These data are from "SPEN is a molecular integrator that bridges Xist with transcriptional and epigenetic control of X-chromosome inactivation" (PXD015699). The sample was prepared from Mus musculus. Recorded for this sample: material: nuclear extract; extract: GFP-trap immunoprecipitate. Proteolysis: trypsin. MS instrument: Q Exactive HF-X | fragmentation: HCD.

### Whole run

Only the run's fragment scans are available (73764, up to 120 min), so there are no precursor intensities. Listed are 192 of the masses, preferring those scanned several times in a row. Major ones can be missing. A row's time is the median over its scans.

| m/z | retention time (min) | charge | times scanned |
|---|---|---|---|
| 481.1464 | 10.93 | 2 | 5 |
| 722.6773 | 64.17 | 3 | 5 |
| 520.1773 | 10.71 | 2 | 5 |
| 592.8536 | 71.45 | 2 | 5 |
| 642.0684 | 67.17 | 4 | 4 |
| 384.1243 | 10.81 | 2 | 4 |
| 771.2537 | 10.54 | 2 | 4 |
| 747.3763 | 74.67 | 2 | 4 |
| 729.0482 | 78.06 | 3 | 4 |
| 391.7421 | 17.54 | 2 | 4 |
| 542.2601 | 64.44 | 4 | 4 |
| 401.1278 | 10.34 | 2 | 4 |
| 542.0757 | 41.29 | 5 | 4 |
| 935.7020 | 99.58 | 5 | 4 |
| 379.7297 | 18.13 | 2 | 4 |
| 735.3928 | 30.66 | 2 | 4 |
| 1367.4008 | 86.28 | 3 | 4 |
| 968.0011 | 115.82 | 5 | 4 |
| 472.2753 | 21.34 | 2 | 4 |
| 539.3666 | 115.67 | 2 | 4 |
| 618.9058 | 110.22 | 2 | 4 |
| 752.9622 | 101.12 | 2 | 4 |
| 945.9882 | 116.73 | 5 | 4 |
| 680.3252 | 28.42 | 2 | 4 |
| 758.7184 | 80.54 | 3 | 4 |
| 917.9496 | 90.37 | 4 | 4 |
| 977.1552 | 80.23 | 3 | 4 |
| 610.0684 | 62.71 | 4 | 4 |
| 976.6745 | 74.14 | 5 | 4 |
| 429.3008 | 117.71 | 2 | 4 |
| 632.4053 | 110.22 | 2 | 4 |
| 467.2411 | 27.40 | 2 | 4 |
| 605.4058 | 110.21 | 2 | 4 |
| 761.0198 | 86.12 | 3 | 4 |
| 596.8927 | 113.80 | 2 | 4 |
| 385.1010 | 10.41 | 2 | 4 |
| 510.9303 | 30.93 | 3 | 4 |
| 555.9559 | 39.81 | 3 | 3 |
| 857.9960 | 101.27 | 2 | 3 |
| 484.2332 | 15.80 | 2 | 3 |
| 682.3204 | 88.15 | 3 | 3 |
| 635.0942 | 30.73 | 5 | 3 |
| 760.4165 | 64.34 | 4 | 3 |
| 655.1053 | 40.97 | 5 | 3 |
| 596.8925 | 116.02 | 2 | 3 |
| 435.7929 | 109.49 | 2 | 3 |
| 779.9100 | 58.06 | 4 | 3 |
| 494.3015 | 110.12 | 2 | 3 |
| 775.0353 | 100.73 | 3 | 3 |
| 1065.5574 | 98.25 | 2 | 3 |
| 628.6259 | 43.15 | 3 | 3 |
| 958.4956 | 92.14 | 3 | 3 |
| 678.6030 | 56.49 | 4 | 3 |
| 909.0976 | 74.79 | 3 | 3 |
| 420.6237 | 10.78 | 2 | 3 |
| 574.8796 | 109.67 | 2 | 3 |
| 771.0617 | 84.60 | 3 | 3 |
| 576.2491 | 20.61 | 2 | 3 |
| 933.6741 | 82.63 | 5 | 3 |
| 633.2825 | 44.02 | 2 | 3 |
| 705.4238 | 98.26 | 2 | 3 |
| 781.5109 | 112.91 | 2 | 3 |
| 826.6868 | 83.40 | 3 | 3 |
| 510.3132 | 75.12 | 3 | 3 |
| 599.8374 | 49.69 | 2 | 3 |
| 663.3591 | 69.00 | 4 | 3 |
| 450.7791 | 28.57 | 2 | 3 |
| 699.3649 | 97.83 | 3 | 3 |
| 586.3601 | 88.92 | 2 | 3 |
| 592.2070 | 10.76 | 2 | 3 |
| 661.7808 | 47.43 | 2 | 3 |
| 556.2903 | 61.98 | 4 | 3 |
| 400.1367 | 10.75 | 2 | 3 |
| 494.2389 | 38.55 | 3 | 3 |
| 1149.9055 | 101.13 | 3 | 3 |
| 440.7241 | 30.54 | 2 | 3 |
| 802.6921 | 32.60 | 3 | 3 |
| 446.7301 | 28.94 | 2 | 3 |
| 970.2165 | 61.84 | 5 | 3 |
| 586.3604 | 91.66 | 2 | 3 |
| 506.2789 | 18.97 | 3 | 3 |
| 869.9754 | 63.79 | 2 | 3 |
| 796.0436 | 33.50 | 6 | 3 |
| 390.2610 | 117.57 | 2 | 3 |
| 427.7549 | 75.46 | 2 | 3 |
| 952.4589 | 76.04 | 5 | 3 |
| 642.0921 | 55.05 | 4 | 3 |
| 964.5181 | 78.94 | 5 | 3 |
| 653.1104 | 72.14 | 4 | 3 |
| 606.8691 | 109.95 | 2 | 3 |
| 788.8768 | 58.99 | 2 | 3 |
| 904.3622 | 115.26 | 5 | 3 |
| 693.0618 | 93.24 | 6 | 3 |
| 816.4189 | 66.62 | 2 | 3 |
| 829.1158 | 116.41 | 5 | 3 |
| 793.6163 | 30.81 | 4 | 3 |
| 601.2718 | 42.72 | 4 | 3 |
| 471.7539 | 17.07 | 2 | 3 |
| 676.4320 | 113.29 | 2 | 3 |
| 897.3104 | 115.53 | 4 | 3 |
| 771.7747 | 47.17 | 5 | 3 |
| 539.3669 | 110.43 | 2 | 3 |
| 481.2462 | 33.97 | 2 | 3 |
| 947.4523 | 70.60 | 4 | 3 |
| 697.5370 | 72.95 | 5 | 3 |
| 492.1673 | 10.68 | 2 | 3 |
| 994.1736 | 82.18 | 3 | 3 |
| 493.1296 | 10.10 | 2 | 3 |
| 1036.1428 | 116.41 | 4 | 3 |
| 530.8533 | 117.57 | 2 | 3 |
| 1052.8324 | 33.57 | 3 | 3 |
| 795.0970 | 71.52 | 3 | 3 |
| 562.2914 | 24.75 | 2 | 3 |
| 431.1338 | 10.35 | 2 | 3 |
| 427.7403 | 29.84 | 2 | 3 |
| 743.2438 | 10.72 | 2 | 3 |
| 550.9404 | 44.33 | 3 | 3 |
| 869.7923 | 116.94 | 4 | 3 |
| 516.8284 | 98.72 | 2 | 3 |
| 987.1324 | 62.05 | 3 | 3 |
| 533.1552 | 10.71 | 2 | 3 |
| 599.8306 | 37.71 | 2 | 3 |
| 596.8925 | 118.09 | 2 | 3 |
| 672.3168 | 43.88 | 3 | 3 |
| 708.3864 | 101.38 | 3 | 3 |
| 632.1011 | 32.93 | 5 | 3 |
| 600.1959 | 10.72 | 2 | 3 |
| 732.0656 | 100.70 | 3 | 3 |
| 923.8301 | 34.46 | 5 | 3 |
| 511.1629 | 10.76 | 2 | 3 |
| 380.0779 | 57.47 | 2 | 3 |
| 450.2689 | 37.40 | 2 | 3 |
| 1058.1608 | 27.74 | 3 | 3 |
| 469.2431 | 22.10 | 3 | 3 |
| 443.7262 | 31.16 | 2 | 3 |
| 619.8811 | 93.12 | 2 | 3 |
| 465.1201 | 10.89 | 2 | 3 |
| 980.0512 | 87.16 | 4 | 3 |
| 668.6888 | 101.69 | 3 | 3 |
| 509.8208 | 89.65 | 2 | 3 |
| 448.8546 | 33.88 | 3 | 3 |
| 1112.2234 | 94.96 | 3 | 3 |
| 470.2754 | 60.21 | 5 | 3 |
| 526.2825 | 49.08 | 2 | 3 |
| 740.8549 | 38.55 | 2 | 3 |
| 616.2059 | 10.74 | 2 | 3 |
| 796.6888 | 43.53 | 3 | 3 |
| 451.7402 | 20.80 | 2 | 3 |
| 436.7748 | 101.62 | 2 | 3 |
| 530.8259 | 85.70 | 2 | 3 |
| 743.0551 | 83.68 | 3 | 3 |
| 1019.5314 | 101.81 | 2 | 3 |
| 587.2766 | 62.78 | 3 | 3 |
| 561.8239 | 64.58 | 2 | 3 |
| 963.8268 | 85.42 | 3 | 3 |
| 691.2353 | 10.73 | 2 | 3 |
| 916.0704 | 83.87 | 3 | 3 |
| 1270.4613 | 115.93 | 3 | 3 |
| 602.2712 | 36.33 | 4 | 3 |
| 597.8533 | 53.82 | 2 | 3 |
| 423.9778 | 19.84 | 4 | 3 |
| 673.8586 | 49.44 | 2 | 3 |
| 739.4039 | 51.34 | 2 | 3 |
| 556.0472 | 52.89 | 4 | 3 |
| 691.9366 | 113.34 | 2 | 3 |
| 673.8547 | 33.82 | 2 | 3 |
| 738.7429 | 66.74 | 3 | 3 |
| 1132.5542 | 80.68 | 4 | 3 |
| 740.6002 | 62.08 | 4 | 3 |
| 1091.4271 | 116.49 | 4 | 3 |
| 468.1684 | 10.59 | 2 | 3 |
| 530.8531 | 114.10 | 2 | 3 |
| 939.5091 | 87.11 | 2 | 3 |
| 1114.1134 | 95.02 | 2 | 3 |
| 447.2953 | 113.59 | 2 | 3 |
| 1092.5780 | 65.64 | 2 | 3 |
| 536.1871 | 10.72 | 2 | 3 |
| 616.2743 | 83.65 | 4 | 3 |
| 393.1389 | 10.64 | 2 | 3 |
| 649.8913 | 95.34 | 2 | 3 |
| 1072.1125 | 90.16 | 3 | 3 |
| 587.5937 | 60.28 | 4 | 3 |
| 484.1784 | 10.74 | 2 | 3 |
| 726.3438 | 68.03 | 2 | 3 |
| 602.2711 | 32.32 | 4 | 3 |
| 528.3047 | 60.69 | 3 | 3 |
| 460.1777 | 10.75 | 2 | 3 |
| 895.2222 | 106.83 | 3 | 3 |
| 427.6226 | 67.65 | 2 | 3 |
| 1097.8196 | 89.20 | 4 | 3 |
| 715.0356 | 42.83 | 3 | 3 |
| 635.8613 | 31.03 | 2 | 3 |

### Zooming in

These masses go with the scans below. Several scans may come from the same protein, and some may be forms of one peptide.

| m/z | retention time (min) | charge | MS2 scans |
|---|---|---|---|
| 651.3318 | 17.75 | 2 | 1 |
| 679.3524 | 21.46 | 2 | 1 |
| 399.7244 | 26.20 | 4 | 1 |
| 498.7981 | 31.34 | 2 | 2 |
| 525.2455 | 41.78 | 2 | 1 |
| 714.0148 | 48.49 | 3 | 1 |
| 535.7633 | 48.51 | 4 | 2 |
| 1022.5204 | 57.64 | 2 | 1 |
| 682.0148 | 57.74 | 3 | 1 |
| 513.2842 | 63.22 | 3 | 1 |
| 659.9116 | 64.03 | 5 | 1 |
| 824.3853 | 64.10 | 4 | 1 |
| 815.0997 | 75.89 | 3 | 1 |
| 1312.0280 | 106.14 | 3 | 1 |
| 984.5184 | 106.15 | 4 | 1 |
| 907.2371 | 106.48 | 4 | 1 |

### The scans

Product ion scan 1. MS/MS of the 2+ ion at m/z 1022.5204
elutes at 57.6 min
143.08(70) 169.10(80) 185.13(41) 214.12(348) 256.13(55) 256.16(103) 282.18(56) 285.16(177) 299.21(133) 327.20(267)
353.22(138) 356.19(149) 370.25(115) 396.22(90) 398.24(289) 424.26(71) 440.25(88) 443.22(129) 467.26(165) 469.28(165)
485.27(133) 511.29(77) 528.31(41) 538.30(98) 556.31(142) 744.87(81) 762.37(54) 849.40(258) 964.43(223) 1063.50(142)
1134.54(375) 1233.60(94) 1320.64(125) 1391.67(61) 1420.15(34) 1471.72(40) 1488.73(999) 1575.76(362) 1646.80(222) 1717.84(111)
Top candidate: AAALAASPASVAVDSGSELNSR (secure, 99%)
Interpreted peaks: [(1488.73, "y15"), (1134.54, "y11"), (1575.76, "y16"), (214.12, "b3"), (398.24, "b5"), (327.20, "b4"), (849.40, "y8"), (964.43, "y9"), (1646.80, "y17"), (469.28, "b6"), (1063.50, "y10"), (556.31, "b7"), (299.21, "a4"), (1320.64, "y13"), (370.25, "a5"), (1717.84, "y18"), (256.16, "internal AAL"), (538.30, "b7-H2O"), (1233.60, "y12"), (744.87, "y15++"), (169.10, "internal PA"), (143.08, "b2"), (1391.67, "y14"), (256.13, "internal ASP"), (762.37, "y7"), (185.13, "internal AL"), (528.31, "a7")]

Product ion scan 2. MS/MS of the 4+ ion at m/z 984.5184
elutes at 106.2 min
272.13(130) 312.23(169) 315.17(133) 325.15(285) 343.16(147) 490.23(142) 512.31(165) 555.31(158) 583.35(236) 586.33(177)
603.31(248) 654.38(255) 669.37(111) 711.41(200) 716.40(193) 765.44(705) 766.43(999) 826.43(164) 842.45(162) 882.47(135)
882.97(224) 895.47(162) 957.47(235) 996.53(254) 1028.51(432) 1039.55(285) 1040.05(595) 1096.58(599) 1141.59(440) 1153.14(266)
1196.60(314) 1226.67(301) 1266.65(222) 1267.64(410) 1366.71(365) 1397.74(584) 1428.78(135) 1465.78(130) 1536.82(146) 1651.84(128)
Top candidate: VVLAEAAGMDALPSSAFLLSNLLDAVVATAEEPPPKN(+0.98)GR (probable, 90%)
Interpreted peaks: [(766.43, "y7"), (1096.58, "y21++"), (1040.05, "y20++"), (1397.74, "y27++"), (1141.59, "b12"), (1028.51, "b11"), (1267.64, "y12"), (1366.71, "y13"), (1196.60, "y11"), (1226.67, "y23++"), (1153.14, "y22++"), (654.38, "b7"), (996.53, "y19++"), (603.31, "internal PSSAFL"), (583.35, "b6"), (957.47, "b10"), (882.97, "y17++"), (711.41, "b8"), (312.23, "b3"), (512.31, "b5"), (826.43, "y16++"), (842.45, "b9"), (895.47, "y8"), (343.16, "internal AEAA"), (1536.82, "y15"), (315.17, "internal LSN"), (272.13, "internal AEA"), (1465.78, "y14"), (1651.84, "y16"), (669.37, "y6")]

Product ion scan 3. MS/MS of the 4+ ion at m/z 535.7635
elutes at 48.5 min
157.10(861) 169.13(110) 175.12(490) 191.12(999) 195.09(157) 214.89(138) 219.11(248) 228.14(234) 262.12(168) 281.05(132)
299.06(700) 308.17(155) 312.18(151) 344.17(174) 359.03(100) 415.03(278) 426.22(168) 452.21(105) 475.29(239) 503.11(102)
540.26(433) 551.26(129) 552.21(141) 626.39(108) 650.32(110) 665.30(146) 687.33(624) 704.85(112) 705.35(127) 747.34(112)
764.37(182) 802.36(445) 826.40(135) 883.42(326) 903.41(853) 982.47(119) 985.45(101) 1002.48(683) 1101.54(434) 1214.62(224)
Top candidate: GVAFNNEGHLVVTDFNNHR (secure, 99%)
Interpreted peaks: [(191.12, "internal AF-CO"), (157.10, "b2"), (903.41, "y7"), (1002.48, "y8"), (687.33, "y5"), (175.12, "y1"), (802.36, "y6"), (1101.54, "y9"), (540.26, "y4"), (883.42, "y15++"), (219.11, "internal AF"), (228.14, "b3"), (1214.62, "y10"), (344.17, "y5++"), (262.12, "y4-NH3++"), (426.22, "y3"), (195.09, "internal GH"), (308.17, "internal GHL"), (312.18, "y2"), (826.40, "y14++"), (705.35, "y12++ 13C"), (704.85, "y12++"), (452.21, "y7++"), (985.45, "y8-NH3")]

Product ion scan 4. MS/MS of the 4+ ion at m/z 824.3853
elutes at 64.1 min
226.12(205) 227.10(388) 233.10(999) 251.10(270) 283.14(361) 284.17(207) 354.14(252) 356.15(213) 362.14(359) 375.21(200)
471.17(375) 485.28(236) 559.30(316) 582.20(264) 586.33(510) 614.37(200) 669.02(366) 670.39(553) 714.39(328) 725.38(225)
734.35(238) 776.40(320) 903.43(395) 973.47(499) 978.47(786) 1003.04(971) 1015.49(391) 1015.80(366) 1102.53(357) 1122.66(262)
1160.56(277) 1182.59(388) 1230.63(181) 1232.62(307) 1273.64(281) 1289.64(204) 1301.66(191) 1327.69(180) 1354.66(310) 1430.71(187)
Top candidate: TMEPEEDVEDDPKVHLEAKELWDQFHK (probable, 90%)
Interpreted peaks: [(233.10, "b2"), (1003.04, "y16++"), (978.47, "y24+++"), (973.47, "y7"), (227.10, "internal EP"), (1182.59, "y19++"), (471.17, "internal PEED"), (669.02, "y16+++"), (362.14, "b3"), (1102.53, "y8"), (559.30, "y4"), (284.17, "y2"), (1289.64, "y21++"), (1301.66, "y10"), (1430.71, "y11"), (1230.63, "y9")]

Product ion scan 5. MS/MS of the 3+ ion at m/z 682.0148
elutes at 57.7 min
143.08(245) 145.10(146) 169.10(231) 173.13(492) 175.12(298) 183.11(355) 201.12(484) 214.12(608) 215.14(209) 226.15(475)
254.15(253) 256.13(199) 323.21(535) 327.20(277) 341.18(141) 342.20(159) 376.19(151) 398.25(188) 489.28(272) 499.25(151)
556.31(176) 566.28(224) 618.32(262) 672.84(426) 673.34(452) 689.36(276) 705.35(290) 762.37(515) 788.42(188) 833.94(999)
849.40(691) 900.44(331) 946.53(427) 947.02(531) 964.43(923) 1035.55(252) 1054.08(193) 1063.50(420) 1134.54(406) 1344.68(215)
Same neutral mass as scan 1, at another charge and at about the same time. Shared peaks include that scan's b3, b4, b7, y7, y8, y9, y10 and y11.
Top candidate: AAALAASPASVAVDSGSELNSR (secure, 99%)
Interpreted peaks: [(964.43, "y9"), (849.40, "y8"), (214.12, "b3"), (762.37, "y7"), (1063.50, "y10"), (1134.54, "y11"), (175.12, "y1"), (705.35, "y6"), (327.20, "b4"), (489.28, "y4"), (618.32, "y5"), (143.08, "b2"), (169.10, "internal PA"), (256.13, "internal ASP"), (556.31, "b7"), (376.19, "y3")]

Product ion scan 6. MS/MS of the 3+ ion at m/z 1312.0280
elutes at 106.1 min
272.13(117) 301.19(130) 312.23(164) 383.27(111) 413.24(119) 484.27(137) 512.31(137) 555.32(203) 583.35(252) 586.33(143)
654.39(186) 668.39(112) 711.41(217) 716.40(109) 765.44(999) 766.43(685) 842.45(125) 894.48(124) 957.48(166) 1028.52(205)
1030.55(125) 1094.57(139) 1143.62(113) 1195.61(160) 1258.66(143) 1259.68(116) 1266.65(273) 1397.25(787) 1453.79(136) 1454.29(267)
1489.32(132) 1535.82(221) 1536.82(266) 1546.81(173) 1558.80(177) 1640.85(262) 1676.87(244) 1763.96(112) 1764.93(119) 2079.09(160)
Relative to scan 2, the neutral mass is about 0.98 Da lighter. Recurring here: that scan's b3, b5, b6, b7, b8, b9, b10 and b11. Moved by the same mass: scan 2's y6 to 668.39, y7 to 765.44, y8 to 894.48, y11 to 1195.61, y12 to 1266.65.
Top candidate: VVLAEAAGMDALPSSAFLLSNLLDAVVATAEEPPPKNGR (probable, 90%)
Interpreted peaks: [(765.44, "y7"), (1397.25, "y27++"), (1266.65, "y12"), (1454.29, "y28++ 13C"), (1536.82, "y15 13C"), (1640.85, "y32++"), (583.35, "b6"), (1535.82, "y15"), (711.41, "b8"), (1028.52, "b11"), (654.39, "b7"), (1546.81, "y30++"), (957.48, "b10"), (312.23, "b3"), (1195.61, "y11"), (1094.57, "y10"), (512.31, "b5"), (1453.79, "y28++"), (1489.32, "y29++"), (842.45, "b9"), (1030.55, "y20-H2O++"), (894.48, "y8"), (413.24, "internal VLAE"), (272.13, "internal AEA"), (1143.62, "y22-H2O++"), (1763.96, "y17"), (668.39, "y6"), (383.27, "b4")]

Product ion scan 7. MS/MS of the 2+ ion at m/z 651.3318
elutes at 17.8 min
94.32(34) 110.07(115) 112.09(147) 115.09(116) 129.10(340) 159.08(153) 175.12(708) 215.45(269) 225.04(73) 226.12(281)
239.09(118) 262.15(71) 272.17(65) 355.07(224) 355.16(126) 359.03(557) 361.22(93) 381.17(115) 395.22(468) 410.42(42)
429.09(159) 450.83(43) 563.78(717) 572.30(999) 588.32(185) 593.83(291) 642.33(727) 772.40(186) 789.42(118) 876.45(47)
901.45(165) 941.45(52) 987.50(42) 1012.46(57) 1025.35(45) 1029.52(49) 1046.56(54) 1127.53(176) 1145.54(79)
Top candidate: ASPQEGTNRVSR (probable, 90%)
Interpreted peaks: [(572.30, "y10++"), (642.33, "precursor-H2O++"), (563.78, "y10-NH3++"), (175.12, "y1"), (395.22, "y7++"), (226.12, "internal PQ"), (772.40, "y7-NH3"), (1127.53, "b11"), (901.45, "y8-NH3"), (159.08, "b2"), (112.09, "immonium R-NH3"), (355.16, "internal PQE"), (789.42, "y7"), (361.22, "y3"), (262.15, "y2"), (941.45, "b9"), (1029.52, "y9-NH3")]

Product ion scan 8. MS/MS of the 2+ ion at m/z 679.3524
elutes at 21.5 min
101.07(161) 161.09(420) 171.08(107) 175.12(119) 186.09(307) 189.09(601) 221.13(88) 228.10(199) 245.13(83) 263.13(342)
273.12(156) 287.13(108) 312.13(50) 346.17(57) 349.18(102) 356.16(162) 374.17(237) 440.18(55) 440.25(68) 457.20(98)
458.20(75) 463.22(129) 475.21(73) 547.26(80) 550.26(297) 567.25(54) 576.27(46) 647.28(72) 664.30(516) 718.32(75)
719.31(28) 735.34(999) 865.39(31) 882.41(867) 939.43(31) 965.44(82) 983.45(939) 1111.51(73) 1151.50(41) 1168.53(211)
Top candidate: no reliable match
A peptide near this m/z would explain some peaks: TSGQTFANSNSSR (2+, m/z 678.81): y1 175.12, b2 189.09, y3 349.18, b4 374.17, y4 463.22, b5 475.21, y5 550.26, y6 664.30, y7 735.34, y8 882.41, y9 983.45, y10 1111.51, y11 1168.53

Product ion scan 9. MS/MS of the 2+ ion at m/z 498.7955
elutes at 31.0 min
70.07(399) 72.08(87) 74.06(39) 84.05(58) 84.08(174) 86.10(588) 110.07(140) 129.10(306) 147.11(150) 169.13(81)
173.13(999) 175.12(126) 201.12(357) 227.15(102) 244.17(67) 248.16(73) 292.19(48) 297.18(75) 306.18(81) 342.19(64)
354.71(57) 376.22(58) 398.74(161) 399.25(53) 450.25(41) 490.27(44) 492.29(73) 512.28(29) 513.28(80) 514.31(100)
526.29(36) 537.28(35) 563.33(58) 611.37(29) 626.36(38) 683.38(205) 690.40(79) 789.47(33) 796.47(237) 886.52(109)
Top candidate: SILGLHAASK (secure, 99%)
Interpreted peaks: [(173.13, "a2"), (86.10, "immonium L/I"), (201.12, "b2"), (129.10, "y1-H2O"), (796.47, "y8"), (683.38, "y7"), (84.08, "immonium K-NH3"), (398.74, "y8++"), (147.11, "y1"), (110.07, "immonium H"), (513.28, "y5"), (342.19, "y7++"), (376.22, "y4"), (626.36, "y6")]

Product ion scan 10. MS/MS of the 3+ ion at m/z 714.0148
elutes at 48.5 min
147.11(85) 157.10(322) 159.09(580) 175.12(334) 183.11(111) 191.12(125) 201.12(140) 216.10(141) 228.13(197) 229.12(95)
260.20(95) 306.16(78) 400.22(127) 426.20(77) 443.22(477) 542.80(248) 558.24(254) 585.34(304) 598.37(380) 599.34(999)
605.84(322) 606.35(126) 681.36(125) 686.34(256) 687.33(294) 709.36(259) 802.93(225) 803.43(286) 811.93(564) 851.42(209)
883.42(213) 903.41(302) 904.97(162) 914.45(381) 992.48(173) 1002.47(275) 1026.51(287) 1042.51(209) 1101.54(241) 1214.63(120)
The same neutral mass as scan 3, at another charge and at about the same time. Recurring here: that scan's b3, y1, y5, y7, y8, y9, y10 and y15++.
Top candidate: GVAFNNEGHLVVTDFNNHR (secure, 99%)
Interpreted peaks: [(175.12, "y1"), (157.10, "b2"), (903.41, "y7"), (687.33, "y5"), (1002.47, "y8"), (1101.54, "y9"), (883.42, "y15++"), (228.13, "b3"), (992.48, "y17++"), (1214.63, "y10")]

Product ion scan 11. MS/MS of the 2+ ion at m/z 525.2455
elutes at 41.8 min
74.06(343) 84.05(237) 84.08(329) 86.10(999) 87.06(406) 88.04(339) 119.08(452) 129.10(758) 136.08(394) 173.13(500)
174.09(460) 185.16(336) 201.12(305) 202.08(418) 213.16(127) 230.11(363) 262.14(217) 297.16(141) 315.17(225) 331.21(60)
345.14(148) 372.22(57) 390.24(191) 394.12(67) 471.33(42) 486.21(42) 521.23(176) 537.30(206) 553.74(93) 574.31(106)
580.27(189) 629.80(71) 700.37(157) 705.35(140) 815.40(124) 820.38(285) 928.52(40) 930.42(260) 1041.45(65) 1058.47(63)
Top candidate: TQDMGWGVR (secure, 98%)
Interpreted peaks: [(230.11, "b2"), (74.06, "a1"), (88.04, "immonium D"), (820.38, "y7"), (930.42, "y8-H2O"), (84.05, "immonium Q-NH3"), (345.14, "b3"), (705.35, "y6"), (574.31, "y5"), (331.21, "y3")]

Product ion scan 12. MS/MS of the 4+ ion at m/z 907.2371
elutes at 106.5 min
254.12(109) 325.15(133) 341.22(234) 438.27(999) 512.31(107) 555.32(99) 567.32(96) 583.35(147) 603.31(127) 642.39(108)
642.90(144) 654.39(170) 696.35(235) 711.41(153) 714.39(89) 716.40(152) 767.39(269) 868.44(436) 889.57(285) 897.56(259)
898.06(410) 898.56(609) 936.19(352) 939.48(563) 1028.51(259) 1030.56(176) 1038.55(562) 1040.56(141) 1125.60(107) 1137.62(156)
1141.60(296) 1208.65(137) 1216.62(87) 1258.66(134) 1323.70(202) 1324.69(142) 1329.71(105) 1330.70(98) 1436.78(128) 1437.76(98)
Top candidate: VVLAEAAGMDALP(+15.99)SSAFLLSNLLDAVVATAEEPPPK at M+3 (favoured, 80%); alternatively VVLAEAAGM(+15.99)DALPSSAFLLSNLLDAVVATAEEPPPK at M+3 (outside chance, 10%)
The fragments leave the site open.
Interpreted peaks under the best match: [(438.27, "y4"), (939.48, "y9"), (1038.55, "y10"), (868.44, "y8"), (1141.60, "b12"), (767.39, "y7"), (1028.51, "b11"), (696.35, "y6"), (341.22, "y3"), (1323.70, "y13"), (654.39, "b7"), (1137.62, "y11"), (711.41, "b8"), (583.35, "b6"), (1324.69, "y26-H2O++"), (1208.65, "y12"), (1436.78, "y14"), (512.31, "b5"), (567.32, "y5")]

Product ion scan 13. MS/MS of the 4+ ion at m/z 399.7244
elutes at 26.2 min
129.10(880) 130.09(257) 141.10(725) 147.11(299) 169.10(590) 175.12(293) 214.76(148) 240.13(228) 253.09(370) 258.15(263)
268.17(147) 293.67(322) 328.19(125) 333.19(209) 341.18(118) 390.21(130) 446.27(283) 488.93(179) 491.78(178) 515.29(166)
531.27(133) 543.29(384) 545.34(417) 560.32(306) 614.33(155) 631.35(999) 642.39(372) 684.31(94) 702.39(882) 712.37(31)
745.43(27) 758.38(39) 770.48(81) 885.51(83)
Top candidate: ALRDSAPDKPVAVEK (secure, 99%)
Interpreted peaks: [(129.10, "y1-H2O"), (543.29, "b5"), (642.39, "y6"), (147.11, "y1"), (446.27, "y4"), (258.15, "y2-H2O"), (130.09, "y1-NH3"), (491.78, "y9++"), (515.29, "a5"), (614.33, "b6"), (268.17, "internal PVA"), (328.19, "y9+++"), (341.18, "internal PDK"), (885.51, "y8"), (770.48, "y7")]

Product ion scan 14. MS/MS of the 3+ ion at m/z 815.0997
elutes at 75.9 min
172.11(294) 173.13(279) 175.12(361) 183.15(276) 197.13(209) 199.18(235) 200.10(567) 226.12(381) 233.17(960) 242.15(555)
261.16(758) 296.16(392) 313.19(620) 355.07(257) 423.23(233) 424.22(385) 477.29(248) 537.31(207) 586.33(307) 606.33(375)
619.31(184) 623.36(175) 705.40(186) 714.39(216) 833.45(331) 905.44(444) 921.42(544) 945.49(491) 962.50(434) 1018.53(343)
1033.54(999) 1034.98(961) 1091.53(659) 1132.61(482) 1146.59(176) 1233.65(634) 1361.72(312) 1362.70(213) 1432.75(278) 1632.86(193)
Top candidate: QALQLSIEQAQTVAEQVEMKAK (secure, 99%)
Interpreted peaks: [(1033.54, "y9"), (1233.65, "y11"), (313.19, "b3"), (200.10, "b2"), (242.15, "internal LQ"), (945.49, "y17++"), (1132.61, "y10"), (962.50, "y8"), (296.16, "b3-NH3"), (424.22, "b4-NH3"), (606.33, "y5"), (833.45, "y7"), (1361.72, "y12"), (172.11, "a2"), (1432.75, "y13"), (477.29, "y4"), (423.23, "b4-H2O"), (537.31, "b5-NH3"), (705.40, "y6"), (623.36, "b6-H2O")]

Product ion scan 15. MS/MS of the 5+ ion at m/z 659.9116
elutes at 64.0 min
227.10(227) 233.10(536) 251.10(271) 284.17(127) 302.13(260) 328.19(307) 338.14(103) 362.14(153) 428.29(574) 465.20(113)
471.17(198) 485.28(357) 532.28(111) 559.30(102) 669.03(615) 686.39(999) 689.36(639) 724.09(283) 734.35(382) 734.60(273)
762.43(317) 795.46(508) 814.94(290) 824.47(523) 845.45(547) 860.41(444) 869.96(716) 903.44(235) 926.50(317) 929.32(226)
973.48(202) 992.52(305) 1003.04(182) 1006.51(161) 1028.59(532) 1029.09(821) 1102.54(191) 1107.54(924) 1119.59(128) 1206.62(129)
Top candidate: TMEPEEDVEDDPKVHLEAKELWDQFHK at M+1 (probable, 90%)
Interpreted peaks: [(669.03, "y16+++"), (233.10, "b2"), (860.41, "y6"), (973.48, "y7"), (1102.54, "y8"), (1003.04, "y16++"), (362.14, "b3"), (284.17, "y2"), (559.30, "y4")]

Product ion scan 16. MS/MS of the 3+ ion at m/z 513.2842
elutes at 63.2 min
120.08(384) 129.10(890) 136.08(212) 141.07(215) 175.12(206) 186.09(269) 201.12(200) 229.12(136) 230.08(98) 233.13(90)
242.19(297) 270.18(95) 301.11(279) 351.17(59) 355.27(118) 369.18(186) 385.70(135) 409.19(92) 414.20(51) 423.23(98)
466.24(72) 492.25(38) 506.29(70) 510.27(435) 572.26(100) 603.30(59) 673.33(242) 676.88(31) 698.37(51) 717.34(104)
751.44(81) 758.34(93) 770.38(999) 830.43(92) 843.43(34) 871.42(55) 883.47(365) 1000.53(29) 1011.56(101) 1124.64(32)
Top candidate: ANDILKLPYSTFR (secure, 99%)
Interpreted peaks: [(770.38, "y6"), (510.27, "y4"), (120.08, "immonium F"), (883.47, "y7"), (242.19, "internal LK"), (301.11, "b3"), (186.09, "b2"), (673.33, "y5"), (136.08, "immonium Y"), (175.12, "y1"), (201.12, "internal DI-CO"), (229.12, "internal DI"), (385.70, "y6++"), (355.27, "internal ILK"), (1011.56, "y8"), (423.23, "y3"), (230.08, "internal ND"), (751.44, "b7-NH3"), (506.29, "y8++"), (414.20, "b4"), (492.25, "y4-H2O"), (1124.64, "y9"), (676.88, "y11++")]

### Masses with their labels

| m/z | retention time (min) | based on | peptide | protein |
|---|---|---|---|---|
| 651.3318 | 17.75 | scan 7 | ASPQEGTNRVSR | Ehmt1 |
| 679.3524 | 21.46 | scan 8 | unknown | - |
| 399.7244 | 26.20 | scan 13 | ALRDSAPDKPVAVEK | Ehmt1 |
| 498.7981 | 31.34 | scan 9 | SILGLHAASK | Ehmt1 |
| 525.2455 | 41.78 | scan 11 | TQDMGWGVR | Ehmt1 |
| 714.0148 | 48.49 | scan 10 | GVAFNNEGHLVVTDFNNHR | Trim71 |
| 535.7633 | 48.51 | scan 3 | GVAFNNEGHLVVTDFNNHR | Trim71 |
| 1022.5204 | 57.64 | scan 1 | AAALAASPASVAVDSGSELNSR | Tbx3 |
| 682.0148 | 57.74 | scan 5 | AAALAASPASVAVDSGSELNSR | Tbx3 |
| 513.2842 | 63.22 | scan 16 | ANDILKLPYSTFR | Tbx3 (or a close relative) |
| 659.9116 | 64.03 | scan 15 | TMEPEEDVEDDPKVHLEAKELWDQFHK at M+1 | Tbx3 |
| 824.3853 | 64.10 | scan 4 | TMEPEEDVEDDPKVHLEAKELWDQFHK | Tbx3 |
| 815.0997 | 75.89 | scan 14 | QALQLSIEQAQTVAEQVEMKAK | Trim71 |
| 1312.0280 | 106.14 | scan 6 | VVLAEAAGMDALPSSAFLLSNLLDAVVATAEEPPPKNGR | Trim71 |
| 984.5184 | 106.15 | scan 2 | VVLAEAAGMDALPSSAFLLSNLLDAVVATAEEPPPKN(+0.98)GR | Trim71 |
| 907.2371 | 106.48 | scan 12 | VVLAEAAGMDALP(+15.99)SSAFLLSNLLDAVVATAEEPPPK at M+3 (site uncertain) | Trim71 |

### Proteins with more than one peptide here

- Scans 1, 4, 5, 15 and 16: 3 peptides of T-box transcription factor TBX3 (Tbx3, P70324). These scans cover residues 92-118, 257-269 and 672-693 of its 741 residues. 1 of the peptides could also come from a close relative.
- Scans 2, 3, 6, 10, 12 and 14: 4 peptides of E3 ubiquitin-protein ligase TRIM71 (Trim71, Q1PSW8). These scans cover residues 97-135, 324-345 and 739-757 of its 855 residues.
- Scans 7, 9, 11 and 13: 4 peptides of Histone-lysine N-methyltransferase EHMT1 (Ehmt1, Q5DW34). These scans cover residues 80-91, 211-220, 992-1006 and 1131-1139 of its 1296 residues.